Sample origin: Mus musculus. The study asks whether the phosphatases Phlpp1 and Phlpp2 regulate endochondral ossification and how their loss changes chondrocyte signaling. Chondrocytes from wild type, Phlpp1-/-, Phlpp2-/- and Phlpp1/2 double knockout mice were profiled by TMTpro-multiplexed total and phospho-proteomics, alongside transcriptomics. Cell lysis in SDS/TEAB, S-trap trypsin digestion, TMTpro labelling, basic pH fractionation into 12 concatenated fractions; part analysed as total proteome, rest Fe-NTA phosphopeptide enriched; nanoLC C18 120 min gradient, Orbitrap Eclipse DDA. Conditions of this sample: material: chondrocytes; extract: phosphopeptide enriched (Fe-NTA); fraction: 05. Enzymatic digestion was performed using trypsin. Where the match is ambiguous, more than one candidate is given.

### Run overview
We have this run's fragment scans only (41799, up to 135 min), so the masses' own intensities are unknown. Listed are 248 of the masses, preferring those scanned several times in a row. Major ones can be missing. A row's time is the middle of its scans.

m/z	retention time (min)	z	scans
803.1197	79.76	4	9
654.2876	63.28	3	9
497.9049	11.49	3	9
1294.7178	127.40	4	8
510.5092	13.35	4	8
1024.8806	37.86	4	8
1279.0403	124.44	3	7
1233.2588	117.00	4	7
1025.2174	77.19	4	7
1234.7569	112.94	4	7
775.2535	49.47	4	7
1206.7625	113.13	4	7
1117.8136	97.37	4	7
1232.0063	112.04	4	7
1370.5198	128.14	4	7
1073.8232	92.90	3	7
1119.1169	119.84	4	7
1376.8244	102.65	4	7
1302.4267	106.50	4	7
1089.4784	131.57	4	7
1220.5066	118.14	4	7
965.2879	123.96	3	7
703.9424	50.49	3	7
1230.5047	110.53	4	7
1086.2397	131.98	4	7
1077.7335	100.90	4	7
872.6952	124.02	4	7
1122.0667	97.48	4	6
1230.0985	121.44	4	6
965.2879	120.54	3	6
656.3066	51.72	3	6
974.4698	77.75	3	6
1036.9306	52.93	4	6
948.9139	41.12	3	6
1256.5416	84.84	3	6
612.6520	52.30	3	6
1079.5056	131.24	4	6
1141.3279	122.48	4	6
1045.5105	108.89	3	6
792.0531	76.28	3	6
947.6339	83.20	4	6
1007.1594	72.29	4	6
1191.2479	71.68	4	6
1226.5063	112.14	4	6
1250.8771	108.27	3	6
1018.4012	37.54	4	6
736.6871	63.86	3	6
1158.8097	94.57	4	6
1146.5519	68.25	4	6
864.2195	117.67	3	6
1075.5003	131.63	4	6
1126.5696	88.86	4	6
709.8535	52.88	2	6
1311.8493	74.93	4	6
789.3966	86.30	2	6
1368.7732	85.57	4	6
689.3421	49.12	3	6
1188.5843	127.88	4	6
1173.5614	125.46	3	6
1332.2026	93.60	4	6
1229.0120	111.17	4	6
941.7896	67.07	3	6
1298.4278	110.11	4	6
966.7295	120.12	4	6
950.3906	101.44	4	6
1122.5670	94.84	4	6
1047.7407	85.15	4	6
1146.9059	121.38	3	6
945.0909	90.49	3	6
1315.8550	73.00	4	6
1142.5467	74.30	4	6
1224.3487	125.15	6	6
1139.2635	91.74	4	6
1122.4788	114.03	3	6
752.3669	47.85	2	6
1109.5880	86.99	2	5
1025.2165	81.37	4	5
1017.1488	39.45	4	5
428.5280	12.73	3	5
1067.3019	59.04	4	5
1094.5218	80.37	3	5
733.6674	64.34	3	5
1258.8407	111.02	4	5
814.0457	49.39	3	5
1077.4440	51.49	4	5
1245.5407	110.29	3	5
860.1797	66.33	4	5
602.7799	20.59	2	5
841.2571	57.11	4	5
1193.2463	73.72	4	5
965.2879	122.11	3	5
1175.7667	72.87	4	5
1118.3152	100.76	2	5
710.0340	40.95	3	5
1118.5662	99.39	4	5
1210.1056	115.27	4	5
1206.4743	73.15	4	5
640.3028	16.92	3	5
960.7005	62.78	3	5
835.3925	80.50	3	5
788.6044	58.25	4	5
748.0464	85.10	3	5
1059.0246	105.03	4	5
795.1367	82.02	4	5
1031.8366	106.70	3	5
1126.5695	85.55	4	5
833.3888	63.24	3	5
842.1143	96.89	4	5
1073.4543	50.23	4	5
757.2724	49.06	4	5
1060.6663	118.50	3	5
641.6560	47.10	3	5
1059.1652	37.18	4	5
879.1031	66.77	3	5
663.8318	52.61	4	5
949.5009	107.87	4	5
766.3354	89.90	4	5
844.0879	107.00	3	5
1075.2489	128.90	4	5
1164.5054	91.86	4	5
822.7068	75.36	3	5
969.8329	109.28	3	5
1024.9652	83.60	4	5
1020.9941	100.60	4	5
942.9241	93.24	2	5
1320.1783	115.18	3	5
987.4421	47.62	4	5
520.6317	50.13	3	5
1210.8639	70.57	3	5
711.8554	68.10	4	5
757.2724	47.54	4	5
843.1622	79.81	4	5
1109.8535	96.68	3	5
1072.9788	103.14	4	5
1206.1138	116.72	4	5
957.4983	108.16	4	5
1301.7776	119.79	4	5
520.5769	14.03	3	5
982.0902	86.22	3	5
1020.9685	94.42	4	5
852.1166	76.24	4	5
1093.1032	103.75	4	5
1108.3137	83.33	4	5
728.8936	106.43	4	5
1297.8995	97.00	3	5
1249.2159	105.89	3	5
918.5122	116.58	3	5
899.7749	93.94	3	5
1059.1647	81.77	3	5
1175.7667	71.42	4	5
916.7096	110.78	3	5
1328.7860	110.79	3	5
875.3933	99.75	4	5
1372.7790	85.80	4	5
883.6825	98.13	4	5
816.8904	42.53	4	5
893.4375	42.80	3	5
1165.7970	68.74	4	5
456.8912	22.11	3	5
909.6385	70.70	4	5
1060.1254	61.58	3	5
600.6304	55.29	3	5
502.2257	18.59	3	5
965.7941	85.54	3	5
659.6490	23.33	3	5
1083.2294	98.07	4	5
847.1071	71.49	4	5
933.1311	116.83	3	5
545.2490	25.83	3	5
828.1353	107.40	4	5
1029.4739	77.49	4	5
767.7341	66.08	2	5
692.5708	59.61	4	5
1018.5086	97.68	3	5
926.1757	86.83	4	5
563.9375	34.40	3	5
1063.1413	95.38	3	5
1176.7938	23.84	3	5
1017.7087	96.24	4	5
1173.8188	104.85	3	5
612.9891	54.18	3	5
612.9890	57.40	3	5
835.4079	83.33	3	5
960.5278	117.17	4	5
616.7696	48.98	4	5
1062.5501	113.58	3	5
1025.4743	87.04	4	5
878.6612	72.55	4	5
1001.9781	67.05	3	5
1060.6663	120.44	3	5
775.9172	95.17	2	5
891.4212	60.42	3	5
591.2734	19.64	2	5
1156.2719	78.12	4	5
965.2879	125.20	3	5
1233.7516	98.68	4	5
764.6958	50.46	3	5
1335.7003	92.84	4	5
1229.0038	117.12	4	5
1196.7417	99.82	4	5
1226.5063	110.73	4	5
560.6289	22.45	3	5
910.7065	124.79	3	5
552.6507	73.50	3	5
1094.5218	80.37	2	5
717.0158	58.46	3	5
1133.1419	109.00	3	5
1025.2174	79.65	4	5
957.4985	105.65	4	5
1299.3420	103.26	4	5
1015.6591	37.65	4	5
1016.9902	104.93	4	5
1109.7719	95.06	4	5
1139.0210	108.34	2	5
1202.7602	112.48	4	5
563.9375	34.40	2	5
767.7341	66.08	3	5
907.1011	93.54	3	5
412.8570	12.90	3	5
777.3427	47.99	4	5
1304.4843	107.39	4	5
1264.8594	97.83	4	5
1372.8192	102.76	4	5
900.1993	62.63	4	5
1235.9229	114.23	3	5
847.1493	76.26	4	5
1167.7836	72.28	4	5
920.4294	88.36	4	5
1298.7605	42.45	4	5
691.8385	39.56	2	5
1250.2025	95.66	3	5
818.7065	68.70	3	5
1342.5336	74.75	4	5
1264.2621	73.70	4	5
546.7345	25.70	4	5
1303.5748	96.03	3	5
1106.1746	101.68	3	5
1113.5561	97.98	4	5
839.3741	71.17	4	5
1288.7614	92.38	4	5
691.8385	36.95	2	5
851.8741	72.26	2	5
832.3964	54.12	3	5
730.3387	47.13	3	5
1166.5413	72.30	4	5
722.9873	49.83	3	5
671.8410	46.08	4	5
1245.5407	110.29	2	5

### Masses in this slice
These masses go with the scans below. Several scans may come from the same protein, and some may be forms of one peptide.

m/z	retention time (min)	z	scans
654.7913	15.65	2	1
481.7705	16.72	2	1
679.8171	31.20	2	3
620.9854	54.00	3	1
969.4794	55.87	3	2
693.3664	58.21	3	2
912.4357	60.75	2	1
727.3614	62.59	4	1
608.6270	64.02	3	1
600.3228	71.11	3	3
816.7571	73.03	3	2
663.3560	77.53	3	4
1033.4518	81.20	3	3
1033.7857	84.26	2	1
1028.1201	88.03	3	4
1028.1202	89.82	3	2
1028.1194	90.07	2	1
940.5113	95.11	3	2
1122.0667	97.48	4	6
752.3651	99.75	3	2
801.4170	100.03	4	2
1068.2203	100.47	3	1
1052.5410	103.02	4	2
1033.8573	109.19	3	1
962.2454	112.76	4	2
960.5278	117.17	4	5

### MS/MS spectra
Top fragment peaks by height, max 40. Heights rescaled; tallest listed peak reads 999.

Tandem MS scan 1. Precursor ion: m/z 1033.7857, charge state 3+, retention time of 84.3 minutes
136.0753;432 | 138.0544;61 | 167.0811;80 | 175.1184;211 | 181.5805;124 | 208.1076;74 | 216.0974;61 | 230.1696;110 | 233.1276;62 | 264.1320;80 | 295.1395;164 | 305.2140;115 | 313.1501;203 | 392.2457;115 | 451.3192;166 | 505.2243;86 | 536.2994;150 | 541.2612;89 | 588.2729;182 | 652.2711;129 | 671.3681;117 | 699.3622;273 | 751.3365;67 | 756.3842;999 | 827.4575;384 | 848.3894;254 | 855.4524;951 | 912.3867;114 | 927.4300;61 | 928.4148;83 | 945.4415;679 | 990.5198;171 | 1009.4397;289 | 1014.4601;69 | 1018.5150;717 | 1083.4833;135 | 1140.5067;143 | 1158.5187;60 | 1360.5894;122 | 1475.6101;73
Candidate sequences:
* (tmtpro)-SSGYGVYPS(ph)QLN(deam)GYGSSPPYSQM(ox)DR as its M+1 isotope (confidence 0.80)
* (tmtpro)-SSGYGVYPS(ph)Q(deam)LNGYGSSPPYSQM(ox)DR as its M+1 isotope (confidence 0.05)
Source protein: Epidermal growth factor receptor kinase substrate 8 (Eps8, Q08509)
What each peak is under the best match: {"immonium Y": 136.0753, "y1": 175.1184, "internal SQ": 216.0974, "tag ion": 305.2140, "b1": 392.2457, "y8(2+)": 505.2243, "b3": 536.2994, "y5-CH4SO": 588.2729, "y5": 652.2711, "a4": 671.3681, "b4": 699.3622, "y6-CH4SO": 751.3365, "b5": 756.3842, "a6": 827.4575, "y7-CH4SO": 848.3894, "b6": 855.4524, "y7": 912.3867, "y8-CH4SO": 945.4415, "a7": 990.5198, "y8": 1009.4397, "b7": 1018.5150}

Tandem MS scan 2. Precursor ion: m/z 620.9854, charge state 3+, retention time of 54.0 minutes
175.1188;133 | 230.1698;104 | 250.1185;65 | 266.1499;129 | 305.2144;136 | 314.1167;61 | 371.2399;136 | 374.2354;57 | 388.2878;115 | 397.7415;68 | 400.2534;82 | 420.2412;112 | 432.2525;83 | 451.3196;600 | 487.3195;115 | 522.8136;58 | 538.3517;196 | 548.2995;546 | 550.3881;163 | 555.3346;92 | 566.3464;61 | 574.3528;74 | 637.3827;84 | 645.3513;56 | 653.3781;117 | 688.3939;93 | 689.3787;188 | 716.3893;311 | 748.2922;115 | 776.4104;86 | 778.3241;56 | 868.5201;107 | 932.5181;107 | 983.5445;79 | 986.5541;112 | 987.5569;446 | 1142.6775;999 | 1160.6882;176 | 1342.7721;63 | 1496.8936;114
Candidate sequences:
* (tmtpro)-DQPAPSS(ph)PM(ox)VK(tmtpro) (confidence 0.95)
Source protein: Chromosome transmission fidelity protein 18 homolog (Chtf18, Q8BIW9)
What each peak is: {"internal PAP": 266.1499, "tag ion": 305.2144, "y4(2+)": 397.7415, "b1": 420.2412, "y5-H3PO4(2+)": 432.2525, "y1": 451.3196, "b2": 548.2995, "y2": 550.3881, "b3": 645.3513, "a4": 688.3939, "b4": 716.3893}

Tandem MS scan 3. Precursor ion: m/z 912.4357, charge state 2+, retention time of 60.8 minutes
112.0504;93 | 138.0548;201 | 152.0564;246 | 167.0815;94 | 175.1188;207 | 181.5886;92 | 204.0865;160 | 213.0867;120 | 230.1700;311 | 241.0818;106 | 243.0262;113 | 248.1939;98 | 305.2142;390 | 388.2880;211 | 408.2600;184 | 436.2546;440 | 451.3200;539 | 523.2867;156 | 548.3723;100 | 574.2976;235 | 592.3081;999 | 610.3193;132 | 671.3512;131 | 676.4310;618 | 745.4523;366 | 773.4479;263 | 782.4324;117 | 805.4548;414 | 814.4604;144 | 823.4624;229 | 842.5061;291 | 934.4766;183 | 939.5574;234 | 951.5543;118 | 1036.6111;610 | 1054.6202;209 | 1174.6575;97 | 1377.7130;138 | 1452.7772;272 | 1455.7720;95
Candidate sequences:
* (tmtpro)-MSS(ph)PPPS(ph)PQK(tmtpro) (confidence 0.99)
Source protein: Fibronectin type-III domain-containing protein 3A (Fndc3a, Q8BX90)
What each peak is: {"tag ion": 305.2142, "a1": 408.2600, "b1": 436.2546, "y1": 451.3200, "b2": 523.2867, "b3-H3PO4": 592.3081, "y3": 676.4310, "y4-H3PO4": 745.4523, "y5-H3PO4": 842.5061, "y6-H3PO4": 939.5574, "y7-H3PO4": 1036.6111}

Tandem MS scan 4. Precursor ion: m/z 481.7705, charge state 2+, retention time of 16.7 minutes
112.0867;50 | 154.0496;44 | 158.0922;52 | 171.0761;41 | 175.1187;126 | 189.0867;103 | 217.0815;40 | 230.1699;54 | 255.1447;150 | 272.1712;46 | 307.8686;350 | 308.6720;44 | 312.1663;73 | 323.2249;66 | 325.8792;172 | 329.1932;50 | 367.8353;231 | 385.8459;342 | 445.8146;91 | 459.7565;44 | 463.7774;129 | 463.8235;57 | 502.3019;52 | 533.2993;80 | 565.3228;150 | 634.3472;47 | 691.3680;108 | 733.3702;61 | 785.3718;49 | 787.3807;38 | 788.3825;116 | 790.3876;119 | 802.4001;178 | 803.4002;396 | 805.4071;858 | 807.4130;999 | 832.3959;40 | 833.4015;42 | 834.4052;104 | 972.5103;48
Candidate sequences:
* (tmtpro)-GGNTGPR (confidence 0.90)
Source protein: Zinc transporter SLC39A7 (Slc39a7, Q31125)
What each peak is: {"immonium R-NH3": 112.0867, "y1-NH3": 158.0922, "y1": 175.1187, "y2-NH3": 255.1447, "y2": 272.1712, "y3-NH3": 312.1663, "y3": 329.1932, "b3": 533.2993, "b4": 634.3472, "b5": 691.3680}

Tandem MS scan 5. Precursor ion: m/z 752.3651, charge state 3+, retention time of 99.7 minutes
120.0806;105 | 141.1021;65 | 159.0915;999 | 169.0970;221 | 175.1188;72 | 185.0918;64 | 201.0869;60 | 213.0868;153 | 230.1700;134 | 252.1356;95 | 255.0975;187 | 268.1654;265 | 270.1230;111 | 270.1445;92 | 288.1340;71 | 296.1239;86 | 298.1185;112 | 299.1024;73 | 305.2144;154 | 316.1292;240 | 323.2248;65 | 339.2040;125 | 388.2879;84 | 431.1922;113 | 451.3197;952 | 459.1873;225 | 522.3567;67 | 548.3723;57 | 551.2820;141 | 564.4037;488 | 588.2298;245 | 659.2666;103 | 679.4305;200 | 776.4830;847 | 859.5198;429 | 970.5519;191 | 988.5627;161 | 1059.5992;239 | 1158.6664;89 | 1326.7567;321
Candidate sequences:
* (ac)-TEWEAATPAVAET(ph)PDIK(tmtpro) (confidence 0.99)
Source protein: Small ribosomal subunit protein uS7 (Rps5, P97461)
What each peak is: {"internal PA-CO": 141.1021, "immonium W": 159.0915, "internal PA": 169.0970, "internal PD-CO": 185.0918, "internal EA": 201.0869, "internal PD": 213.0868, "internal ATP-H2O": 252.1356, "b2-H2O": 255.0975, "internal PAV": 268.1654, "internal ATP": 270.1445, "internal EW-CO": 288.1340, "internal EW-H2O": 298.1185, "tag ion": 305.2144, "internal EW": 316.1292, "internal PAVA": 339.2040, "a3": 431.1922, "y1": 451.3197, "b3": 459.1873, "y2": 564.4037, "b4": 588.2298, "b5": 659.2666, "y3": 679.4305, "y4": 776.4830, "y5-H3PO4": 859.5198, "y6-H3PO4": 988.5627, "y7-H3PO4": 1059.5992, "y8-H3PO4": 1158.6664, "y10-H3PO4": 1326.7567}

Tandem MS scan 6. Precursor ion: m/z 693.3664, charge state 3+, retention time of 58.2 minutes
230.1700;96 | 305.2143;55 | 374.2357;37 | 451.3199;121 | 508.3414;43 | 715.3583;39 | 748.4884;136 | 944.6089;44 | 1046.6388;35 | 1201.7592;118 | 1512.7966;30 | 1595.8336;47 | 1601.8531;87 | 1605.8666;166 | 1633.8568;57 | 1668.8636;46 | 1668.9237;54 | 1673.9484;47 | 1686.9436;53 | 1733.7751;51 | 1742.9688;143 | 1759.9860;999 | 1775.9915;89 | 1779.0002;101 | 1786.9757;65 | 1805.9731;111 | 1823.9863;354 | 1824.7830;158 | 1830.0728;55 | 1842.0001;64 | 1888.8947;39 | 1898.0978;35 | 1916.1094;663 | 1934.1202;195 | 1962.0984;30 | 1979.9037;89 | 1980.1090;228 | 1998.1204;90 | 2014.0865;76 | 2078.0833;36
Candidate sequences:
* (tmtpro)-S(ph)M(ox)EETRPVPTVK(tmtpro) (confidence 0.85)
Source protein: Zinc finger ZZ-type and EF-hand domain-containing protein 1 (Zzef1, Q5SSH7)
What each peak is: {"tag ion": 305.2143, "y1": 451.3199, "y4": 748.4884, "y6": 944.6089, "y8": 1201.7592, "prec": 2078.0833}

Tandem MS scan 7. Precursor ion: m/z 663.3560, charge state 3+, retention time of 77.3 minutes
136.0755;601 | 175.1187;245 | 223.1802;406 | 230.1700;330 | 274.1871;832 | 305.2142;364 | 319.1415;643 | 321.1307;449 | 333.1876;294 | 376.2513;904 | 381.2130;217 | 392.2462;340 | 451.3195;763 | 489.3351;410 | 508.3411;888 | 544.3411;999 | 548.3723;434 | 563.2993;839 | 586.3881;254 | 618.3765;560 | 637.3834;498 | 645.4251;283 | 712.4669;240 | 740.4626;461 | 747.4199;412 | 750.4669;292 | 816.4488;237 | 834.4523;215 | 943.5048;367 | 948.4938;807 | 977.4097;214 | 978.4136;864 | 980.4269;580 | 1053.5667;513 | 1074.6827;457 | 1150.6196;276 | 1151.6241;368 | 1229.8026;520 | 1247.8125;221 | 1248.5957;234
Candidate sequences:
* (tmtpro)-APAPVPPGT(ph)VTQVDVR (confidence 0.65)
* (tmtpro)-APAPVPPGTVT(ph)QVDVR (confidence 0.25)
The peaks do not settle the modification site.
Source protein: Epidermal growth factor receptor kinase substrate 8 (Eps8, Q08509)
What each peak is under the best match: {"y1": 175.1187, "y2": 274.1871, "tag ion": 305.2142, "b1": 376.2513, "b3": 544.3411, "a5": 712.4669, "b5": 740.4626, "y7": 816.4488, "y10-H3PO4": 1053.5667, "y11-H3PO4": 1150.6196, "y11-H3PO4 M+1": 1151.6241, "y11": 1248.5957}

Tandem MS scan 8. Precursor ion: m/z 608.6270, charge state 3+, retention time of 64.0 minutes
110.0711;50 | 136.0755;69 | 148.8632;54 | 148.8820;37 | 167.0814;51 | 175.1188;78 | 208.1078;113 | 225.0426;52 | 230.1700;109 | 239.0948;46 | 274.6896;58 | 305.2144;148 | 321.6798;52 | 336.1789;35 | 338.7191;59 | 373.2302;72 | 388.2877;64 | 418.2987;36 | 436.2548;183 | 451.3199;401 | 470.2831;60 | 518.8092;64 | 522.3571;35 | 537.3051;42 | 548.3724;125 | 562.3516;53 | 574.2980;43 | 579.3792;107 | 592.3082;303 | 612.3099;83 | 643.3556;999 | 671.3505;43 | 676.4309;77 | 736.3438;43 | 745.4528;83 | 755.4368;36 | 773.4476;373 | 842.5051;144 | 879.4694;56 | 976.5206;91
Same neutral mass as scan 3, in a different charge state, but 3 min later. Shared peaks include scan 3's b1, y1 and y3.
Candidate sequences:
* (tmtpro)-MSS(ph)PPPS(ph)PQK(tmtpro) (confidence 0.90)
* (tmtpro)-MS(ph)SPPPS(ph)PQK(tmtpro) (confidence 0.10)
The peaks do not settle the modification site.
Source protein: Fibronectin type-III domain-containing protein 3A (Fndc3a, Q8BX90)
What each peak is under the best match: {"tag ion": 305.2144, "y3(2+)": 338.7191, "y4-H3PO4(2+)": 373.2302, "b1": 436.2548, "y1": 451.3199, "y6-H3PO4(2+)": 470.2831, "y7-H3PO4(2+)": 518.8092, "y2-NH3": 562.3516, "y2": 579.3792, "b3-H3PO4": 592.3082, "y3": 676.4309, "y4-H3PO4": 745.4528, "y5-H3PO4": 842.5051}

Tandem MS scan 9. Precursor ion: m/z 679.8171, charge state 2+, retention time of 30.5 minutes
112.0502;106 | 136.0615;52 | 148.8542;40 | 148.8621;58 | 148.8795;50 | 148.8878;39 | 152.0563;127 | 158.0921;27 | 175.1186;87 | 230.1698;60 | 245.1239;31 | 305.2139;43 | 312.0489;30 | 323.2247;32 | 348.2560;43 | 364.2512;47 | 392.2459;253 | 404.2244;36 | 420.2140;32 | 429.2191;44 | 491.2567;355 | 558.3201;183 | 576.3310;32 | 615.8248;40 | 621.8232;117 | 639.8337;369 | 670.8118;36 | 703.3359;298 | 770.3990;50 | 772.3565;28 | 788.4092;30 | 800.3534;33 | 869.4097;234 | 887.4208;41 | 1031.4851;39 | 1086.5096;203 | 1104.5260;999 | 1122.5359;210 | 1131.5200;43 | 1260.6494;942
Candidate sequences:
* (tmtpro)-SPS(ph)PDSAASR (confidence 0.98)
Source protein: a variant or close relative of Apoptotic chromatin condensation inducer in the nucleus (Acin1, Q9JIX8)
What each peak is: {"y1-NH3": 158.0921, "y1": 175.1186, "y2-NH3": 245.1239, "tag ion": 305.2139, "a1": 364.2512, "b1": 392.2459, "y4": 404.2244, "y5": 491.2567, "b3-H3PO4": 558.3201, "prec-H2O(2+)": 670.8118, "y7": 703.3359, "b5-H3PO4": 770.3990, "y8-H3PO4": 772.3565, "y9-H3PO4": 869.4097}

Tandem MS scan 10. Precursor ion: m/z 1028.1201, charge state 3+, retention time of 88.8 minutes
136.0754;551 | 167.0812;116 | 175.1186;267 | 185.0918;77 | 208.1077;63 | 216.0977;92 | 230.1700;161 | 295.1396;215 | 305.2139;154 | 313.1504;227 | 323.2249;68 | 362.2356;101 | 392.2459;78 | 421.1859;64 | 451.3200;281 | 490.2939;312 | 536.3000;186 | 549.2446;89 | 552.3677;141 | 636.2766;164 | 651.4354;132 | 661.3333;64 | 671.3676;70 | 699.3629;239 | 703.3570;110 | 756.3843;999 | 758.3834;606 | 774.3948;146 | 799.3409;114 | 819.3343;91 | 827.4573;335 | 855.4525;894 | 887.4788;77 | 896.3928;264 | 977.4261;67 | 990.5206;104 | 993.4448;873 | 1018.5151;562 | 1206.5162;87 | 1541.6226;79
Candidate sequences:
* (tmtpro)-SSGYGVYPSQLN(deam)GY(ph)GSSPPYSQMDR (confidence 0.70)
* (tmtpro)-SSGYGVYPSQLNGYGSS(ph)PPYSQMDR as its M+1 isotope (confidence 0.10)
Source protein: Epidermal growth factor receptor kinase substrate 8 (Eps8, Q08509), if the peptide is right
What each peak is under the best match: {"immonium Y": 136.0754, "internal PS-H2O": 167.0812, "y1": 175.1186, "internal PS": 185.0918, "internal SQ": 216.0977, "internal PSQ-H2O": 295.1396, "tag ion": 305.2139, "internal PSQ": 313.1504, "b1": 392.2459, "y3": 421.1859, "b3": 536.3000, "y4": 549.2446, "y5": 636.2766, "a4": 671.3676, "b4": 699.3629, "b5": 756.3843, "y6": 799.3409, "a6": 827.4573, "b6": 855.4525, "y7": 896.3928, "a7": 990.5206, "y8": 993.4448, "b7": 1018.5151, "y11-H2O": 1206.5162}

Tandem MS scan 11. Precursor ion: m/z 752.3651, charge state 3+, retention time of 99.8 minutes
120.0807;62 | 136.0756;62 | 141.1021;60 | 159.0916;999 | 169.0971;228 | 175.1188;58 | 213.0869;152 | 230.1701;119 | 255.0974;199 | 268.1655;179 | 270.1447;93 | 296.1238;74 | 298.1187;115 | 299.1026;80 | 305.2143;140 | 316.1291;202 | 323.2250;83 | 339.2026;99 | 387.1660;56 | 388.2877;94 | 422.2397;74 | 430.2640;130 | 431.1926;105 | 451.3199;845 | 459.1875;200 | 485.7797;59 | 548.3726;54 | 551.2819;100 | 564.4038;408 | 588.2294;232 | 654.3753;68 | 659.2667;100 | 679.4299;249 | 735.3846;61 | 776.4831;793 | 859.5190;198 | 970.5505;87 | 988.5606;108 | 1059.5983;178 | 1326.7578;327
The same precursor as scan 5 and at about the same time. The peaks in common include that scan's b3, b4, b5, y1, y2, y3 and y4.
Candidate sequences:
* (ac)-TEWEAATPAVAET(ph)PDIK(tmtpro) (confidence 0.99)
Source protein: Small ribosomal subunit protein uS7 (Rps5, P97461)
What each peak is: {"internal PA-CO": 141.1021, "immonium W": 159.0916, "internal PA": 169.0971, "internal PD": 213.0869, "b2-H2O": 255.0974, "internal PAV": 268.1655, "internal ATP": 270.1447, "internal EW-H2O": 298.1187, "tag ion": 305.2143, "internal EW": 316.1291, "internal PAVA": 339.2026, "internal WEA": 387.1660, "y5-H3PO4(2+)": 430.2640, "a3": 431.1926, "y1": 451.3199, "b3": 459.1875, "y2": 564.4038, "b4": 588.2294, "b5": 659.2667, "y3": 679.4299, "y4": 776.4831, "y5-H3PO4": 859.5190, "y6-H3PO4": 988.5606, "y7-H3PO4": 1059.5983, "y10-H3PO4": 1326.7578}

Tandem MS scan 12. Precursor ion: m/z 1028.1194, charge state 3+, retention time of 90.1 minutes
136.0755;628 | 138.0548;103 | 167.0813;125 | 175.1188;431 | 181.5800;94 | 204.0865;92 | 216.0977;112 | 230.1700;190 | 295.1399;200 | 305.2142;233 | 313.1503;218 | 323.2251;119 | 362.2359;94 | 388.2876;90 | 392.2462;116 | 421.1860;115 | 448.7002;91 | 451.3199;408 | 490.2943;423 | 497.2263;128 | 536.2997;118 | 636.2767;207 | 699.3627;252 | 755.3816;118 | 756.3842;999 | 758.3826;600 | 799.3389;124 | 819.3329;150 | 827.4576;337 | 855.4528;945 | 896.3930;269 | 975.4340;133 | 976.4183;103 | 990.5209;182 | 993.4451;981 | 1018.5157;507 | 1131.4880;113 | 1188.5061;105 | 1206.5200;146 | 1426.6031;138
Candidate sequences:
* (tmtpro)-SSGYGVYPSQLNGYGSS(ph)PPYSQMDR as its M+1 isotope (confidence 0.45)
* (tmtpro)-SSGYGVYPS(ph)QLN(deam)GYGSSPPYSQMDR (confidence 0.30)
* (tmtpro)-SSGYGVYPSQLNGYGS(ph)SPPYSQMDR as its M+1 isotope (confidence 0.10)
Source protein: Epidermal growth factor receptor kinase substrate 8 (Eps8, Q08509)
What each peak is under the best match: {"immonium Y": 136.0755, "y1": 175.1188, "internal SQ": 216.0977, "internal PSQ-H2O": 295.1399, "tag ion": 305.2142, "internal PSQ": 313.1503, "b1": 392.2462, "y3": 421.1860, "y7(2+)": 448.7002, "y8(2+)": 497.2263, "b3": 536.2997, "y5": 636.2767, "b4": 699.3627, "b5": 756.3842, "y6": 799.3389, "a6": 827.4576, "b6": 855.4528, "y7": 896.3930, "y8-H2O": 975.4340, "y8-NH3": 976.4183, "a7": 990.5209, "y8": 993.4451, "b7": 1018.5157, "y11-H3PO4": 1206.5200, "y13-H3PO4": 1426.6031}

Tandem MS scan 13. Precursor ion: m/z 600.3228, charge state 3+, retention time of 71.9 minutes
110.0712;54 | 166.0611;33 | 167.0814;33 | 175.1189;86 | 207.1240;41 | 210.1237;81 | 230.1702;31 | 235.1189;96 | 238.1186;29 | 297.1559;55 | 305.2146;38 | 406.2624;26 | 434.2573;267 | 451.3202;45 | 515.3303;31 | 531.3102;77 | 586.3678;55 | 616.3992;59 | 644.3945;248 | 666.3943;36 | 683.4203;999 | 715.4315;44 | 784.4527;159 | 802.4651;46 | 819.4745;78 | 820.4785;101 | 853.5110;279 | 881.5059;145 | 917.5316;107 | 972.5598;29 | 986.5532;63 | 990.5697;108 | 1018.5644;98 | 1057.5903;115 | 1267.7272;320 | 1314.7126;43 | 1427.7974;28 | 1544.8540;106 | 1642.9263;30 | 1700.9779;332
Candidate sequences:
* (tmtpro)-EPLAS(ph)PHPAQLVR (confidence 0.99)
Source protein: a variant or close relative of Apoptotic chromatin condensation inducer in the nucleus (Acin1, Q9JIX8)
What each peak is: {"immonium H": 110.0712, "y1": 175.1189, "internal PH-CO": 207.1240, "internal PH": 235.1189, "internal PAQ": 297.1559, "tag ion": 305.2146, "a1": 406.2624, "b1": 434.2573, "y4": 515.3303, "b2": 531.3102, "y5": 586.3678, "a3": 616.3992, "b3": 644.3945, "y6-NH3": 666.3943, "y6": 683.4203, "b4": 715.4315, "b5-H3PO4": 784.4527, "y7": 820.4785, "b6-H3PO4": 881.5059, "y8": 917.5316, "y9-H3PO4": 986.5532, "b7-H3PO4": 1018.5644, "y10-H3PO4": 1057.5903, "y12-H3PO4": 1267.7272, "b10-H3PO4": 1314.7126, "b11-H3PO4": 1427.7974}

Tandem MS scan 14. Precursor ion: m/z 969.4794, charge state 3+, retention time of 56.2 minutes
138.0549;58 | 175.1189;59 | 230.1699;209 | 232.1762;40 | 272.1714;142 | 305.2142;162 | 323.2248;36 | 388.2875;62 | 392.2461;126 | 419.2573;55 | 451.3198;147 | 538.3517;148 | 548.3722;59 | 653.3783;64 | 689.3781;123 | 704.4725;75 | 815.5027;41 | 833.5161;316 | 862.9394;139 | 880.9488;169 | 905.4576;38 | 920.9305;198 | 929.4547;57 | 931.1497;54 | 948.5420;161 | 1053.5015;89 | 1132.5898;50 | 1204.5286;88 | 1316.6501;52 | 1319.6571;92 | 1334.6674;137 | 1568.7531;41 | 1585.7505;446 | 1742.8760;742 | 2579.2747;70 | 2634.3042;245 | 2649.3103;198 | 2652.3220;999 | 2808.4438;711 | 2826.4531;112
Candidate sequences:
* (tmtpro)-SSSFSEEK(tmtpro)GES(ph)DDEK(tmtpro)PR (confidence 0.85)
* (tmtpro)-SS(ph)SFSEEK(tmtpro)GESDDEK(tmtpro)PR (confidence 0.05)
The peaks do not settle the modification site.
Source protein: Apoptotic chromatin condensation inducer in the nucleus (Acin1, Q9JIX8)
What each peak is under the best match: {"y1": 175.1189, "y2": 272.1714, "tag ion": 305.2142, "b1": 392.2461, "y3": 704.4725, "y4-H2O": 815.5027, "y4": 833.5161, "b6": 929.4547, "y5": 948.5420, "y7-H3PO4": 1132.5898}

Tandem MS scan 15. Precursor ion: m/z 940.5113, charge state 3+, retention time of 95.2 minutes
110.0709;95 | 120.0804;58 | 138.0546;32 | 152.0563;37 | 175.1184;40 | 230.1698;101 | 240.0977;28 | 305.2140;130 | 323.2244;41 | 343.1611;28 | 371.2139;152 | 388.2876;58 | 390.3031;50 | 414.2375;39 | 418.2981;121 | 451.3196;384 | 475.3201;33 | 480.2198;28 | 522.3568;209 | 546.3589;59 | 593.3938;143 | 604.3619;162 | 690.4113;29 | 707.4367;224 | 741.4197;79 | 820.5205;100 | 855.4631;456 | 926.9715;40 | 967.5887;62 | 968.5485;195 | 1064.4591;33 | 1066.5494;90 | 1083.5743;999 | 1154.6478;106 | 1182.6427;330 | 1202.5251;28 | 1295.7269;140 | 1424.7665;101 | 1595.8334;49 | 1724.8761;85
Candidate sequences:
* (tmtpro)-LGEHNIDVLEGNEQFINAAK(tmtpro) (confidence 0.99)
Source protein: Trypsin (P00761, Sus scrofa), a common contaminant
What each peak is: {"immonium H": 110.0709, "immonium F": 120.0804, "tag ion": 305.2140, "internal NID": 343.1611, "b4(2+)": 371.2139, "a1": 390.3031, "b1": 418.2981, "y1": 451.3196, "b2": 475.3201, "internal HNID": 480.2198, "y2": 522.3568, "y3": 593.3938, "b3": 604.3619, "y4-NH3": 690.4113, "y4": 707.4367, "b4": 741.4197, "y5": 820.5205, "b5": 855.4631, "b14(2+)": 926.9715, "y6": 967.5887, "b6": 968.5485, "b7-NH3": 1066.5494, "b7": 1083.5743, "a8": 1154.6478, "b8": 1182.6427, "b9": 1295.7269, "b10": 1424.7665, "b12": 1595.8334, "b13": 1724.8761}

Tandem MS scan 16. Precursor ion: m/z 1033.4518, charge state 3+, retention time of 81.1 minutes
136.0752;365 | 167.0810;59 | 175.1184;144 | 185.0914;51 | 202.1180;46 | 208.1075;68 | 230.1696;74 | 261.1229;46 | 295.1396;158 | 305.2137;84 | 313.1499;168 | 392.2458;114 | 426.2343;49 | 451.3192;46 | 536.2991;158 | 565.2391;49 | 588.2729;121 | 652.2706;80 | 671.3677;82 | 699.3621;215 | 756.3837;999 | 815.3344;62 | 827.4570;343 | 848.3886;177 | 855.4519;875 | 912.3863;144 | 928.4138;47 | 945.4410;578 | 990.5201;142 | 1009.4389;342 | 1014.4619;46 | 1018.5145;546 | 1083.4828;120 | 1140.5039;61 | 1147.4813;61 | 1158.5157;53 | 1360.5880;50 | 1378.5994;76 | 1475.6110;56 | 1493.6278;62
Candidate sequences:
* (tmtpro)-SSGYGVYPSQLN(deam)GY(ph)GSSPPYSQM(ox)DR (confidence 0.80)
Source protein: Epidermal growth factor receptor kinase substrate 8 (Eps8, Q08509), if the peptide is right
What each peak is: {"immonium Y": 136.0752, "internal PS-H2O": 167.0810, "y1": 175.1184, "internal PS": 185.0914, "internal YP": 261.1229, "internal PSQ-H2O": 295.1396, "tag ion": 305.2137, "internal PSQ": 313.1499, "b1": 392.2458, "internal PSQL": 426.2343, "b3": 536.2991, "y4": 565.2391, "y5-CH4SO": 588.2729, "y5": 652.2706, "a4": 671.3677, "b4": 699.3621, "b5": 756.3837, "y6": 815.3344, "a6": 827.4570, "y7-CH4SO": 848.3886, "b6": 855.4519, "y7": 912.3863, "y8-CH4SO": 945.4410, "a7": 990.5201, "y8": 1009.4389, "b7": 1018.5145}

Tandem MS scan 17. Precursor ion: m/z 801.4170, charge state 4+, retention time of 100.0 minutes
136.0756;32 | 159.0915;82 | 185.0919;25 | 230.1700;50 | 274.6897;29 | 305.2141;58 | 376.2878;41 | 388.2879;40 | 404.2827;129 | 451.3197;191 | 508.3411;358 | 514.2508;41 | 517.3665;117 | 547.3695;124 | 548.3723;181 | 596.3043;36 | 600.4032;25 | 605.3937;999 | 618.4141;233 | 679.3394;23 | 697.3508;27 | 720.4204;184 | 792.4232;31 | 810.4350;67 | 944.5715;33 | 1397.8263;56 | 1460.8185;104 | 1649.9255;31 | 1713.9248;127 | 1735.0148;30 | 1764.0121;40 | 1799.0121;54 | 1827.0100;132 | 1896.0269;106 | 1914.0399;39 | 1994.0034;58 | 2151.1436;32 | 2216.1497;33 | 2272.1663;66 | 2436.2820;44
Candidate sequences:
* (tmtpro)-VLTPTQVM(ox)NRPSS(ph)ISWDGLDPGK(tmtpro) (confidence 0.45)
* (tmtpro)-VLTPTQVM(ox)NRPS(ph)SISWDGLDPGK(tmtpro) (confidence 0.40)
* (tmtpro)-VLTPTQVM(ox)NRPSSIS(ph)WDGLDPGK(tmtpro) (confidence 0.10)
The peaks do not settle the modification site.
Source protein: Phosphatidylethanolamine-binding protein 1 (Pebp1, P70296)
What each peak is under the best match: {"immonium W": 159.0915, "internal PS": 185.0919, "tag ion": 305.2141, "a1": 376.2878, "b1": 404.2827, "y1": 451.3197, "y2": 508.3411, "b2": 517.3665, "b3-H2O": 600.4032, "y3": 605.3937, "b3": 618.4141, "y4": 720.4204, "b6": 944.5715, "b10": 1460.8185, "b13-H3PO4": 1713.9248, "b14-H3PO4": 1827.0100, "b15-H3PO4": 1914.0399, "b15-H2O": 1994.0034, "b18-H3PO4": 2272.1663}

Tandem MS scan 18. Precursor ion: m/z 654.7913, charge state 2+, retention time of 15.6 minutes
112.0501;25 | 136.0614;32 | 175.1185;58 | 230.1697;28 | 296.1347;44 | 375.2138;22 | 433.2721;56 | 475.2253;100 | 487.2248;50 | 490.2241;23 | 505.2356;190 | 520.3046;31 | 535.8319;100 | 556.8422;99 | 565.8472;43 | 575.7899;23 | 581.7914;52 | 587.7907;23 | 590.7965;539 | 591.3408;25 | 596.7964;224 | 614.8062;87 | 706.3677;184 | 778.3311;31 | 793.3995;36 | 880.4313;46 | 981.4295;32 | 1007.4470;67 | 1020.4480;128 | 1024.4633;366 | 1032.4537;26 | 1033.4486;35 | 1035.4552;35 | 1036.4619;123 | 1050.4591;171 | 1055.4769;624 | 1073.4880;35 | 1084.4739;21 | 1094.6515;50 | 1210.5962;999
Candidate sequences:
* (tmtpro)-QSADSSS(ph)SR (confidence 0.45)
* (tmtpro)-QSADSSSS(ph)R (confidence 0.40)
* (tmtpro)-QSADSS(ph)SSR (confidence 0.05)
The peaks do not settle the modification site.
Source protein: Apoptotic chromatin condensation inducer in the nucleus (Acin1, Q9JIX8)
What each peak is under the best match: {"y1": 175.1185, "b1": 433.2721, "y5-H3PO4": 505.2356, "b2": 520.3046, "b3": 591.3408, "b4": 706.3677, "y8-H3PO4": 778.3311, "b5": 793.3995, "b6": 880.4313}

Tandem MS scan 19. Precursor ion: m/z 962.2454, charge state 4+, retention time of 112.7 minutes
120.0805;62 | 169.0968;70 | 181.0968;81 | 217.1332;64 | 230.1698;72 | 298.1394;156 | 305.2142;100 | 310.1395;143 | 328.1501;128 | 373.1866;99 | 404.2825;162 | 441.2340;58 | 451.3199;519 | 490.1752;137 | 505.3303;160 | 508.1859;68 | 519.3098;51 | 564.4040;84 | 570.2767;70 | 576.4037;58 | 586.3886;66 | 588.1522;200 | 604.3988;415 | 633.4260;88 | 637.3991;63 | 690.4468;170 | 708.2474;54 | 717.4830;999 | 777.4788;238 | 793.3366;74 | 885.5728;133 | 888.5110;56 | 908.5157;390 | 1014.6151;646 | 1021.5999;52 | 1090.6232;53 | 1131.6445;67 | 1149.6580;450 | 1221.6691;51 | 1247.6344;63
Candidate sequences:
* (tmtpro)-VTVLPAEPTEIEASQADIETEAPFQSGS(ph)LK(tmtpro) (confidence 0.90)
Source protein: Ras association domain-containing protein 8 (Rassf8, Q8CJ96)
What each peak is: {"immonium F": 120.0805, "internal PA": 169.0968, "internal PAE": 298.1394, "tag ion": 305.2142, "internal EPT-H2O": 310.1395, "internal EPT": 328.1501, "internal PFQ": 373.1866, "b1": 404.2825, "internal PTEI": 441.2340, "y1": 451.3199, "b2": 505.3303, "y2": 564.4040, "internal PTEIE": 570.2767, "a3": 576.4037, "b3-H2O": 586.3886, "b3": 604.3988, "y3-H3PO4": 633.4260, "y4-H3PO4": 690.4468, "b4": 717.4830, "y5-H3PO4": 777.4788, "b6": 885.5728, "b7": 1014.6151, "y8-H3PO4": 1149.6580, "y8": 1247.6344}

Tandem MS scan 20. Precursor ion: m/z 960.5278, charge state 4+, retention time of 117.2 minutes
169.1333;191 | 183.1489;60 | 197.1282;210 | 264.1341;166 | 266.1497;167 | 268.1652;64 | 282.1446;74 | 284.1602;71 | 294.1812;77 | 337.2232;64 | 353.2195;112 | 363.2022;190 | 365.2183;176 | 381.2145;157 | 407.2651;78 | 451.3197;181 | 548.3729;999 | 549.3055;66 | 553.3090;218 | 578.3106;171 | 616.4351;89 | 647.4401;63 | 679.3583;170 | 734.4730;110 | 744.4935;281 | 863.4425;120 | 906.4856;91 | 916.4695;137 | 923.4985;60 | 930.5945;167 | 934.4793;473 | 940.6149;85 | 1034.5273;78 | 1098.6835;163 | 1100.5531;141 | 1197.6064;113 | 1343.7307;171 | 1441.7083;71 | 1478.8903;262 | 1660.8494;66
Candidate sequences:
* (tmtpro)-SADTPSAPS(ph)PPPTPAPVPVPLPPSVPAPVSVPK(tmtpro) (confidence 0.80)
* (tmtpro)-SADTPSAPSPPPT(ph)PAPVPVPLPPSVPAPVSVPK(tmtpro) (confidence 0.05)
The peaks do not settle the modification site.
Source protein: Epidermal growth factor receptor kinase substrate 8 (Eps8, Q08509)
What each peak is under the best match: {"internal PV-CO": 169.1333, "internal PV": 197.1282, "internal PPS-H2O": 264.1341, "internal PAP": 266.1497, "internal APV": 268.1652, "internal PPS": 282.1446, "internal PSV": 284.1602, "internal PVP": 294.1812, "internal PAPV": 365.2183, "internal PPSV": 381.2145, "internal PVPL": 407.2651, "y1": 451.3197, "y2": 548.3729, "internal PPSVPA": 549.3055, "b3": 578.3106, "y3": 647.4401, "b4": 679.3583, "y4": 734.4730, "b6": 863.4425, "a7": 906.4856, "b7-H2O": 916.4695, "y6": 930.5945, "b7": 934.4793, "y8": 1098.6835, "b9-H3PO4": 1100.5531, "b10-H3PO4": 1197.6064, "y12": 1478.8903, "b15-H3PO4": 1660.8494}

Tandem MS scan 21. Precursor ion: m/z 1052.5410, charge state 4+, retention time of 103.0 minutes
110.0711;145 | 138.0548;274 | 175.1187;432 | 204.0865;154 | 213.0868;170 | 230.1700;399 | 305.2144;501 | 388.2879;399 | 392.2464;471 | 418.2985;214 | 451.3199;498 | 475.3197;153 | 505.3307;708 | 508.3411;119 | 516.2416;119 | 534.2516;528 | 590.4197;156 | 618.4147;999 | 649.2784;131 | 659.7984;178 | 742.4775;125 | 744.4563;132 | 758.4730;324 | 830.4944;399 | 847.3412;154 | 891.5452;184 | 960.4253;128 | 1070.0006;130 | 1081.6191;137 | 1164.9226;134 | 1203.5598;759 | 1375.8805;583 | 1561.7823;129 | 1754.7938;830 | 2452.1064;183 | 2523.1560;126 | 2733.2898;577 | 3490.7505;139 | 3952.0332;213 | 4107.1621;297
Candidate sequences:
* (tmtpro)-SLIPDIK(tmtpro)PLAGQEAVVDLHADDSRIS(ph)EDETER (confidence 0.85)
Source protein: Apoptotic chromatin condensation inducer in the nucleus (Acin1, Q9JIX8)
What each peak is: {"immonium H": 110.0711, "y1": 175.1187, "internal PD": 213.0868, "tag ion": 305.2144, "b1": 392.2464, "b2": 505.3307, "y4-H2O": 516.2416, "y4": 534.2516, "a3": 590.4197, "b3": 618.4147, "y5": 649.2784, "y11-H3PO4(2+)": 659.7984, "internal PDIK(tmtpro)": 758.4730, "b5": 830.4944, "y7-H3PO4": 847.3412, "y8-H3PO4": 960.4253, "y19-H3PO4(2+)": 1070.0006, "y10-H3PO4": 1203.5598, "b7": 1375.8805, "y15-H3PO4": 1754.7938}

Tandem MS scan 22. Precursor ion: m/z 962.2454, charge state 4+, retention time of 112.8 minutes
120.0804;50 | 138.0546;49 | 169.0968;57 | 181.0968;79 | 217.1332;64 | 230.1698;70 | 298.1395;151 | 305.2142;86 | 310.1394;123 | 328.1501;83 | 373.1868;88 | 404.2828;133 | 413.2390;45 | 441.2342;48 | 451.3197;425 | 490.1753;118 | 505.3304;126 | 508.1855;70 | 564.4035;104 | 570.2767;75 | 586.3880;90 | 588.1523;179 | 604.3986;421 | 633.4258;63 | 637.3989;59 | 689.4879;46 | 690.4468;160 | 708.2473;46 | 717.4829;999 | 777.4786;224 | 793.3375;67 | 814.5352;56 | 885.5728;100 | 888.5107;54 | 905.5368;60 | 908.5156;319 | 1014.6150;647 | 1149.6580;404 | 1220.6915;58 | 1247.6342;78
Same precursor as scan 19 and at about the same time. The peaks in common include scan 19's b2, b3, b4, b6, b7, y1, y2 and y8.
Candidate sequences:
* (tmtpro)-VTVLPAEPTEIEASQADIETEAPFQSGS(ph)LK(tmtpro) (confidence 0.98)
Source protein: Ras association domain-containing protein 8 (Rassf8, Q8CJ96)
What each peak is: {"immonium F": 120.0804, "internal PA": 169.0968, "internal PAE": 298.1395, "tag ion": 305.2142, "internal EPT-H2O": 310.1394, "internal EPT": 328.1501, "internal PFQ": 373.1868, "b1": 404.2828, "internal PTEI": 441.2342, "y1": 451.3197, "b2": 505.3304, "y2": 564.4035, "internal PTEIE": 570.2767, "b3-H2O": 586.3880, "b3": 604.3986, "y3-H3PO4": 633.4258, "a4": 689.4879, "y4-H3PO4": 690.4468, "b4": 717.4829, "y5-H3PO4": 777.4786, "b5": 814.5352, "b6": 885.5728, "y6-H3PO4": 905.5368, "b7": 1014.6150, "y8-H3PO4": 1149.6580, "y9-H3PO4": 1220.6915, "y8": 1247.6342}

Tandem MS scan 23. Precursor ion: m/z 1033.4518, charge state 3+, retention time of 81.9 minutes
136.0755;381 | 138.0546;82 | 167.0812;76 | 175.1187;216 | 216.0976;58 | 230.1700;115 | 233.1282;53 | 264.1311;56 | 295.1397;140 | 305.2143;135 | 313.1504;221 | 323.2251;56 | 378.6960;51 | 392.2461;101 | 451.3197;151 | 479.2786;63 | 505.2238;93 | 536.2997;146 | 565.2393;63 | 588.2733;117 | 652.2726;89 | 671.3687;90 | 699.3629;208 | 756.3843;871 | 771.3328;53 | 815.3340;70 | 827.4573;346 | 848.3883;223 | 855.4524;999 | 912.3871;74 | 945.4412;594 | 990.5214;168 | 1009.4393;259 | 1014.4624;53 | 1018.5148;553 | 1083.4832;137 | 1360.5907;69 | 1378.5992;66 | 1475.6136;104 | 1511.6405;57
Candidate sequences:
* (tmtpro)-SSGYGVYPS(ph)QLN(deam)GYGSSPPYSQM(ox)DR (confidence 0.80)
* (tmtpro)-SSGYGVYPS(ph)Q(deam)LNGYGSSPPYSQM(ox)DR (confidence 0.05)
Source protein: Epidermal growth factor receptor kinase substrate 8 (Eps8, Q08509)
What each peak is under the best match: {"immonium Y": 136.0755, "y1": 175.1187, "internal SQ": 216.0976, "tag ion": 305.2143, "b1": 392.2461, "b2": 479.2786, "y8(2+)": 505.2238, "b3": 536.2997, "y4": 565.2393, "y5-CH4SO": 588.2733, "y5": 652.2726, "a4": 671.3687, "b4": 699.3629, "b5": 756.3843, "y6": 815.3340, "a6": 827.4573, "y7-CH4SO": 848.3883, "b6": 855.4524, "y7": 912.3871, "y8-CH4SO": 945.4412, "a7": 990.5214, "y8": 1009.4393, "b7": 1018.5148, "y14-CH4SO": 1511.6405}

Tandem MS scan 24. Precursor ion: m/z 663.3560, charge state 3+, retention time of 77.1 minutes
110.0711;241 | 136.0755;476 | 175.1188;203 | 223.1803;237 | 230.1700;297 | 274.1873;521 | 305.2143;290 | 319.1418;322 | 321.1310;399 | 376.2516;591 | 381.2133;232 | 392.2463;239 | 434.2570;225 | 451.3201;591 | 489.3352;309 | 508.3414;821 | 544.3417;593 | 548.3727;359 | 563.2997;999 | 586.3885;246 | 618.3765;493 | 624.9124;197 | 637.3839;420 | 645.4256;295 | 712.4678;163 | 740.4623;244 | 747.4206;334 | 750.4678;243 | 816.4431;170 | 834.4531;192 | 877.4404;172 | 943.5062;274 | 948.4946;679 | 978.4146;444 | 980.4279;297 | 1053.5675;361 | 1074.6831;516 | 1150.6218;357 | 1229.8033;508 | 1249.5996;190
Candidate sequences:
* (tmtpro)-APAPVPPGT(ph)VTQVDVR (confidence 0.50)
* (tmtpro)-APAPVPPGTVT(ph)QVDVR (confidence 0.40)
The peaks do not settle the modification site.
Source protein: Epidermal growth factor receptor kinase substrate 8 (Eps8, Q08509)
What each peak is under the best match: {"y1": 175.1188, "y2": 274.1873, "tag ion": 305.2143, "b1": 376.2516, "b3": 544.3417, "a5": 712.4678, "b5": 740.4623, "y10-H3PO4": 1053.5675, "y11-H3PO4": 1150.6218}

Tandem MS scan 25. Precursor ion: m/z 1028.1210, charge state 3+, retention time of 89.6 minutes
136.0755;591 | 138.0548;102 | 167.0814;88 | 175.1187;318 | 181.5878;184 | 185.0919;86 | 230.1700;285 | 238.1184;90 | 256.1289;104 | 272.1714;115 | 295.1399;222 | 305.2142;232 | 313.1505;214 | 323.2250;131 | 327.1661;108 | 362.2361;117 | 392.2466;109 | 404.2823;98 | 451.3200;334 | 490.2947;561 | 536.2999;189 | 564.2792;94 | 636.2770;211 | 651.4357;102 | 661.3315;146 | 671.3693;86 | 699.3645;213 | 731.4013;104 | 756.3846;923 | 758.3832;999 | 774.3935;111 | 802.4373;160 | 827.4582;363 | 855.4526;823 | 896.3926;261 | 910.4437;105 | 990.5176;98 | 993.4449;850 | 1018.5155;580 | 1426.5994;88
Candidate sequences:
* (tmtpro)-SSGYGVYPSQLN(deam)GY(ph)GSSPPYSQMDR (confidence 0.55)
* (tmtpro)-SSGYGVYPSQLNGYGSS(ph)PPYSQMDR as its M+1 isotope (confidence 0.25)
* (tmtpro)-SSGYGVYPSQLNGYGS(ph)SPPYSQMDR as its M+1 isotope (confidence 0.05)
Source protein: Epidermal growth factor receptor kinase substrate 8 (Eps8, Q08509)
What each peak is under the best match: {"immonium Y": 136.0755, "internal PS-H2O": 167.0814, "y1": 175.1187, "internal PS": 185.0919, "internal PSQ-H2O": 295.1399, "tag ion": 305.2142, "internal PSQ": 313.1505, "b1": 392.2466, "b3": 536.2999, "y5": 636.2770, "a4": 671.3693, "b4": 699.3645, "b5": 756.3846, "a6": 827.4582, "b6": 855.4526, "y7": 896.3926, "a7": 990.5176, "y8": 993.4449, "b7": 1018.5155}

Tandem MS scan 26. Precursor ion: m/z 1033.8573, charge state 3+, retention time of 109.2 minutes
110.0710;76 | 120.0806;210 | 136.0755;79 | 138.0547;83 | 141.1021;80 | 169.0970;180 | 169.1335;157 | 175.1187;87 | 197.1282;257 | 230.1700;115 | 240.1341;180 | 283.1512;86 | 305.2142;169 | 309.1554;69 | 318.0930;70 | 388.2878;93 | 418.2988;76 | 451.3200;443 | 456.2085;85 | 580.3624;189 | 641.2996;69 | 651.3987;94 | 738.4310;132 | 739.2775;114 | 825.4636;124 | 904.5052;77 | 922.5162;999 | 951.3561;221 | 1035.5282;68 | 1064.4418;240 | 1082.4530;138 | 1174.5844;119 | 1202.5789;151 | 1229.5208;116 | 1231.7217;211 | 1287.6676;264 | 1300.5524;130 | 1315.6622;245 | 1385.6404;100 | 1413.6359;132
Candidate sequences: no peptide assigned

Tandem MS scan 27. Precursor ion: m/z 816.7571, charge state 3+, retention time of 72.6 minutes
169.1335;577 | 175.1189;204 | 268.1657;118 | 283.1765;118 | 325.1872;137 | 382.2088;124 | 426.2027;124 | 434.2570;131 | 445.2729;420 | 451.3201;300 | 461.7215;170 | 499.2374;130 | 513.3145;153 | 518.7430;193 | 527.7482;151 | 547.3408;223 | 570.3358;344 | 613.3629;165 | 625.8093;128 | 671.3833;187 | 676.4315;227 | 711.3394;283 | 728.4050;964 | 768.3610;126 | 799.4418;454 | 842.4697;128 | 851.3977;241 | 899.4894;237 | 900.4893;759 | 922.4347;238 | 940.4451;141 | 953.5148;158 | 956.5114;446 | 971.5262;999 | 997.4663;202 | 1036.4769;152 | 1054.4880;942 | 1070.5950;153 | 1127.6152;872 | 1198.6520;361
Candidate sequences:
* (tmtpro)-AS(ph)PAGTAGGPVAGVATAGTGPVAAR (confidence 0.99)
Source protein: Transcription initiation factor TFIID subunit 10 (Taf10, Q8K0H5)
What each peak is: {"y1": 175.1189, "internal PVA": 268.1657, "internal GPVA": 325.1872, "b2-H3PO4": 445.2729, "y5": 513.3145, "y6": 570.3358, "b4-H3PO4": 613.3629, "y7": 671.3833, "b4": 711.3394, "y8": 728.4050, "b5": 768.3610, "y9": 799.4418, "b7-H3PO4": 842.4697, "b6-H2O": 851.3977, "b8-H3PO4": 899.4894, "y10": 900.4893, "b7-H2O": 922.4347, "b7": 940.4451, "y23(2+)": 953.5148, "b9-H3PO4": 956.5114, "y11": 971.5262, "b8": 997.4663, "b9-H2O": 1036.4769, "b9": 1054.4880, "y12": 1070.5950, "y13": 1127.6152, "y14": 1198.6520}

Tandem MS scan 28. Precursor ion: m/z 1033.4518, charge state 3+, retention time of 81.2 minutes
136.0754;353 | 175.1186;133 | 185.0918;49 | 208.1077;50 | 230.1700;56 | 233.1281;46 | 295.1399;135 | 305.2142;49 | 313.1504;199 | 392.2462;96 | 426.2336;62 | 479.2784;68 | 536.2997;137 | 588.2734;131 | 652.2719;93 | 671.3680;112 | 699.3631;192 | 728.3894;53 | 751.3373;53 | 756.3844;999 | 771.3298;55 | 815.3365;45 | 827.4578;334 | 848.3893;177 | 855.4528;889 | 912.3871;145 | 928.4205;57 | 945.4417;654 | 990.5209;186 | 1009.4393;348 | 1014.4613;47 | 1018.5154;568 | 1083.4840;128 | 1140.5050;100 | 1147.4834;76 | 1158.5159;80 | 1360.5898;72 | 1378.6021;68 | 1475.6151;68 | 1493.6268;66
Candidate sequences:
* (tmtpro)-SSGYGVYPSQLN(deam)GY(ph)GSSPPYSQM(ox)DR (confidence 0.80)
Source protein: Epidermal growth factor receptor kinase substrate 8 (Eps8, Q08509), if the peptide is right
What each peak is: {"immonium Y": 136.0754, "y1": 175.1186, "internal PS": 185.0918, "internal PSQ-H2O": 295.1399, "tag ion": 305.2142, "internal PSQ": 313.1504, "b1": 392.2462, "internal PSQL": 426.2336, "b2": 479.2784, "b3": 536.2997, "y5-CH4SO": 588.2734, "y5": 652.2719, "a4": 671.3680, "b4": 699.3631, "a5": 728.3894, "y6-CH4SO": 751.3373, "b5": 756.3844, "y6": 815.3365, "a6": 827.4578, "y7-CH4SO": 848.3893, "b6": 855.4528, "y7": 912.3871, "y8-CH4SO": 945.4417, "a7": 990.5209, "y8": 1009.4393, "b7": 1018.5154}

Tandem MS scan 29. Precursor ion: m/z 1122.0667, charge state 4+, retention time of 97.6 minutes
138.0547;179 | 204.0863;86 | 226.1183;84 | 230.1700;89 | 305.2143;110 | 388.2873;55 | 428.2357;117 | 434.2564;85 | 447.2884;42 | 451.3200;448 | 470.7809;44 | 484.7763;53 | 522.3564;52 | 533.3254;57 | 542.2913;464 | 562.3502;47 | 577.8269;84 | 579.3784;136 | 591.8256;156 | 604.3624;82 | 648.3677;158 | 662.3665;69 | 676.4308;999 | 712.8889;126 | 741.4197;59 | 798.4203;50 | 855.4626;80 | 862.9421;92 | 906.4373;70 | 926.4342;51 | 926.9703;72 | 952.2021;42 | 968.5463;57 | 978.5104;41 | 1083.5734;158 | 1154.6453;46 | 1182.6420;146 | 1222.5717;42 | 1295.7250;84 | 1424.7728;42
Relative to scan 15, this peptide measures about 1665.73 Da heavier. The peaks in common include that scan's b4, b5, b6, b7, b8, b9, b10 and b14(2+).
Candidate sequences:
* (tmtpro)-LGEHNIDVLEGNEQFINAAK(tmtpro)IITHPNFNGNTLDND (confidence 0.90)
Source protein: Trypsin (P00761, Sus scrofa), a common contaminant
What each peak is: {"tag ion": 305.2143, "b5(2+)": 428.2357, "b6(2+)": 484.7763, "b7(2+)": 542.2913, "b8(2+)": 591.8256, "b3": 604.3624, "b9(2+)": 648.3677, "b10(2+)": 712.8889, "b4": 741.4197, "b12(2+)": 798.4203, "b5": 855.4626, "b13(2+)": 862.9421, "b14(2+)": 926.9703, "b6": 968.5463, "b7": 1083.5734, "a8": 1154.6453, "b8": 1182.6420, "b9": 1295.7250, "b10": 1424.7728}

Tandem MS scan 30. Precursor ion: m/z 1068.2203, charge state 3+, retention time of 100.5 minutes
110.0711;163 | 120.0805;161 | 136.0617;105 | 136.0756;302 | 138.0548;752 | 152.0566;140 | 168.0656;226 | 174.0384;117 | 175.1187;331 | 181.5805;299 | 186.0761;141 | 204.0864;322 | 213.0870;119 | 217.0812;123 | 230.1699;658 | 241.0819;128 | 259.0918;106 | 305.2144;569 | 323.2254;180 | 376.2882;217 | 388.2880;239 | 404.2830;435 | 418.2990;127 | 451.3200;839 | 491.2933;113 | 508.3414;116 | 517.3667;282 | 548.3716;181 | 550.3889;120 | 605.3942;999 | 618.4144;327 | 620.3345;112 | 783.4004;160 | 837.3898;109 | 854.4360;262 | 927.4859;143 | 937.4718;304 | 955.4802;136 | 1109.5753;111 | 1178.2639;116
Candidate sequences:
* (tmtpro)-VLTPT(ph)QVM(ox)NRPSSISWDGLDPGK(tmtpro) (confidence 0.45)
* (tmtpro)-VLTPTQVM(ox)NRPSSIS(ph)WDGLDPGK(tmtpro) (confidence 0.15)
* (tmtpro)-VLTPTQVM(ox)NRPSS(ph)ISWDGLDPGK(tmtpro) (confidence 0.10)
* (tmtpro)-VLTPTQVM(ox)NRPS(ph)SISWDGLDPGK(tmtpro) (confidence 0.10)
The peaks do not settle the modification site.
Source protein: Phosphatidylethanolamine-binding protein 1 (Pebp1, P70296)
What each peak is under the best match: {"tag ion": 305.2144, "a1": 376.2882, "b1": 404.2830, "y1": 451.3200, "y2": 508.3414, "b2": 517.3667, "y3": 605.3942, "b3": 618.4144}

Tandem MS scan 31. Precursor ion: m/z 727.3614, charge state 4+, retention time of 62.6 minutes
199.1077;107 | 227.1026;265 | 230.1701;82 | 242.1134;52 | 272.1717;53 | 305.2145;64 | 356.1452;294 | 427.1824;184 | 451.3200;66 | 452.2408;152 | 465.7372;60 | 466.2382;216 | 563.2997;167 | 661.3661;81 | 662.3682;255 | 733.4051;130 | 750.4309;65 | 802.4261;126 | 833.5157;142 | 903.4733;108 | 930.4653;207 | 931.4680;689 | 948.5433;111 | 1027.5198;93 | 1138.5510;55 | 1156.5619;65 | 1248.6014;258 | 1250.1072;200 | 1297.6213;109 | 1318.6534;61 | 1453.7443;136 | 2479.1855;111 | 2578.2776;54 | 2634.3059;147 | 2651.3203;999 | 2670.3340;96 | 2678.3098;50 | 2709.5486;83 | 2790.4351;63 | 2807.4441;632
Candidate sequences:
* (tmtpro)-SSSFSEEK(tmtpro)GES(ph)DDEK(tmtpro)PR (confidence 0.30)
* (tmtpro)-SS(ph)SFSEEK(tmtpro)GESDDEK(tmtpro)PR (confidence 0.20)
* (tmtpro)-SSS(ph)FSEEK(tmtpro)GESDDEK(tmtpro)PR (confidence 0.15)
* (tmtpro)-S(ph)SSFSEEK(tmtpro)GESDDEK(tmtpro)PR (confidence 0.15)
The peaks do not settle the modification site.
Source protein: Apoptotic chromatin condensation inducer in the nucleus (Acin1, Q9JIX8), if the peptide is right
What each peak is under the best match: {"y2": 272.1717, "tag ion": 305.2145, "y4": 833.5157, "y5": 948.5433, "y9-H3PO4": 1318.6534, "b16-H3PO4": 2634.3059}

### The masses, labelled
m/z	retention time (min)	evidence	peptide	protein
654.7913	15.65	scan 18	(tmtpro)-QSADSSS(ph)SR (site uncertain)	Acin1
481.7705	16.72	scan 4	(tmtpro)-GGNTGPR	Slc39a7
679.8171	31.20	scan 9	(tmtpro)-SPS(ph)PDSAASR	a variant or close relative of Acin1
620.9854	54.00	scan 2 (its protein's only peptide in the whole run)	(tmtpro)-DQPAPSS(ph)PM(ox)VK(tmtpro)	Chtf18 (rests on one peptide)
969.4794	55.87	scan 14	(tmtpro)-SSSFSEEK(tmtpro)GES(ph)DDEK(tmtpro)PR (site uncertain)	Acin1
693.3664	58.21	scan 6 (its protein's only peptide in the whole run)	(tmtpro)-S(ph)M(ox)EETRPVPTVK(tmtpro)	Zzef1 (rests on one peptide)
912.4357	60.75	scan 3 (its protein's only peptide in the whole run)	(tmtpro)-MSS(ph)PPPS(ph)PQK(tmtpro)	Fndc3a (rests on one peptide)
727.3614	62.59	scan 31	(tmtpro)-SSSFSEEK(tmtpro)GES(ph)DDEK(tmtpro)PR (only a guess)	Acin1, if the peptide is right
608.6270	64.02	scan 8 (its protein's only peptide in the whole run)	(tmtpro)-MSS(ph)PPPS(ph)PQK(tmtpro) (site uncertain)	Fndc3a (rests on one peptide)
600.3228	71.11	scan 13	(tmtpro)-EPLAS(ph)PHPAQLVR	a variant or close relative of Acin1
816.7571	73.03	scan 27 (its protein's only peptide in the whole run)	(tmtpro)-AS(ph)PAGTAGGPVAGVATAGTGPVAAR	Taf10 (rests on one peptide)
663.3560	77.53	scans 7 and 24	(tmtpro)-APAPVPPGT(ph)VTQVDVR (site uncertain)	Eps8
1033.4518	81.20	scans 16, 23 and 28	(tmtpro)-SSGYGVYPSQLN(deam)GY(ph)GSSPPYSQM(ox)DR (uncertain)	Eps8, if the peptide is right
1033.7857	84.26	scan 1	(tmtpro)-SSGYGVYPS(ph)QLN(deam)GYGSSPPYSQM(ox)DR as its M+1 isotope (uncertain)	Eps8
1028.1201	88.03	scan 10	(tmtpro)-SSGYGVYPSQLN(deam)GY(ph)GSSPPYSQMDR (uncertain)	Eps8, if the peptide is right
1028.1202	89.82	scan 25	(tmtpro)-SSGYGVYPSQLN(deam)GY(ph)GSSPPYSQMDR (modification uncertain)	Eps8
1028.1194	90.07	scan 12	(tmtpro)-SSGYGVYPSQLNGYGSS(ph)PPYSQMDR as its M+1 isotope (modification uncertain)	Eps8
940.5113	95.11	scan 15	(tmtpro)-LGEHNIDVLEGNEQFINAAK(tmtpro)	Trypsin (P00761) of Sus scrofa, a contaminant
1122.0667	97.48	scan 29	(tmtpro)-LGEHNIDVLEGNEQFINAAK(tmtpro)IITHPNFNGNTLDND	Trypsin (P00761) of Sus scrofa, a contaminant
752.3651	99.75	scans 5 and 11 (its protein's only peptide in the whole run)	(ac)-TEWEAATPAVAET(ph)PDIK(tmtpro)	Rps5 (rests on one peptide)
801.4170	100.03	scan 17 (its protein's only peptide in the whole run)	(tmtpro)-VLTPTQVM(ox)NRPSS(ph)ISWDGLDPGK(tmtpro) (site uncertain)	Pebp1 (rests on one peptide)
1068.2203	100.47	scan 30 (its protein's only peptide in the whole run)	(tmtpro)-VLTPT(ph)QVM(ox)NRPSSISWDGLDPGK(tmtpro) (site uncertain)	Pebp1 (rests on one peptide)
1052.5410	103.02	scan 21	(tmtpro)-SLIPDIK(tmtpro)PLAGQEAVVDLHADDSRIS(ph)EDETER	Acin1
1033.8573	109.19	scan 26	unknown	-
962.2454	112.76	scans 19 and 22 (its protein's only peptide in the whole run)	(tmtpro)-VTVLPAEPTEIEASQADIETEAPFQSGS(ph)LK(tmtpro)	Rassf8 (rests on one peptide)
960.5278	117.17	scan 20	(tmtpro)-SADTPSAPS(ph)PPPTPAPVPVPLPPSVPAPVSVPK(tmtpro) (site uncertain)	Eps8

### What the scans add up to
- Scans 1, 7, 12, 20, 23, 24 and 25: 3 peptides of Epidermal growth factor receptor kinase substrate 8 (Eps8, Q08509). These scans cover residues 9-33, 215-230 and 616-648 of its 821 residues. Scans 10, 16 and 28 may belong here too.
- Scans 9, 13, 14, 18 and 21: 5 peptides of Apoptotic chromatin condensation inducer in the nucleus (Acin1, Q9JIX8) or of its close relatives. Scan 31 may belong here too.
- Scans 15 and 29: 2 peptides of Trypsin (P00761, Sus scrofa), a common contaminant. These scans cover residues 58-92 of its 231 residues.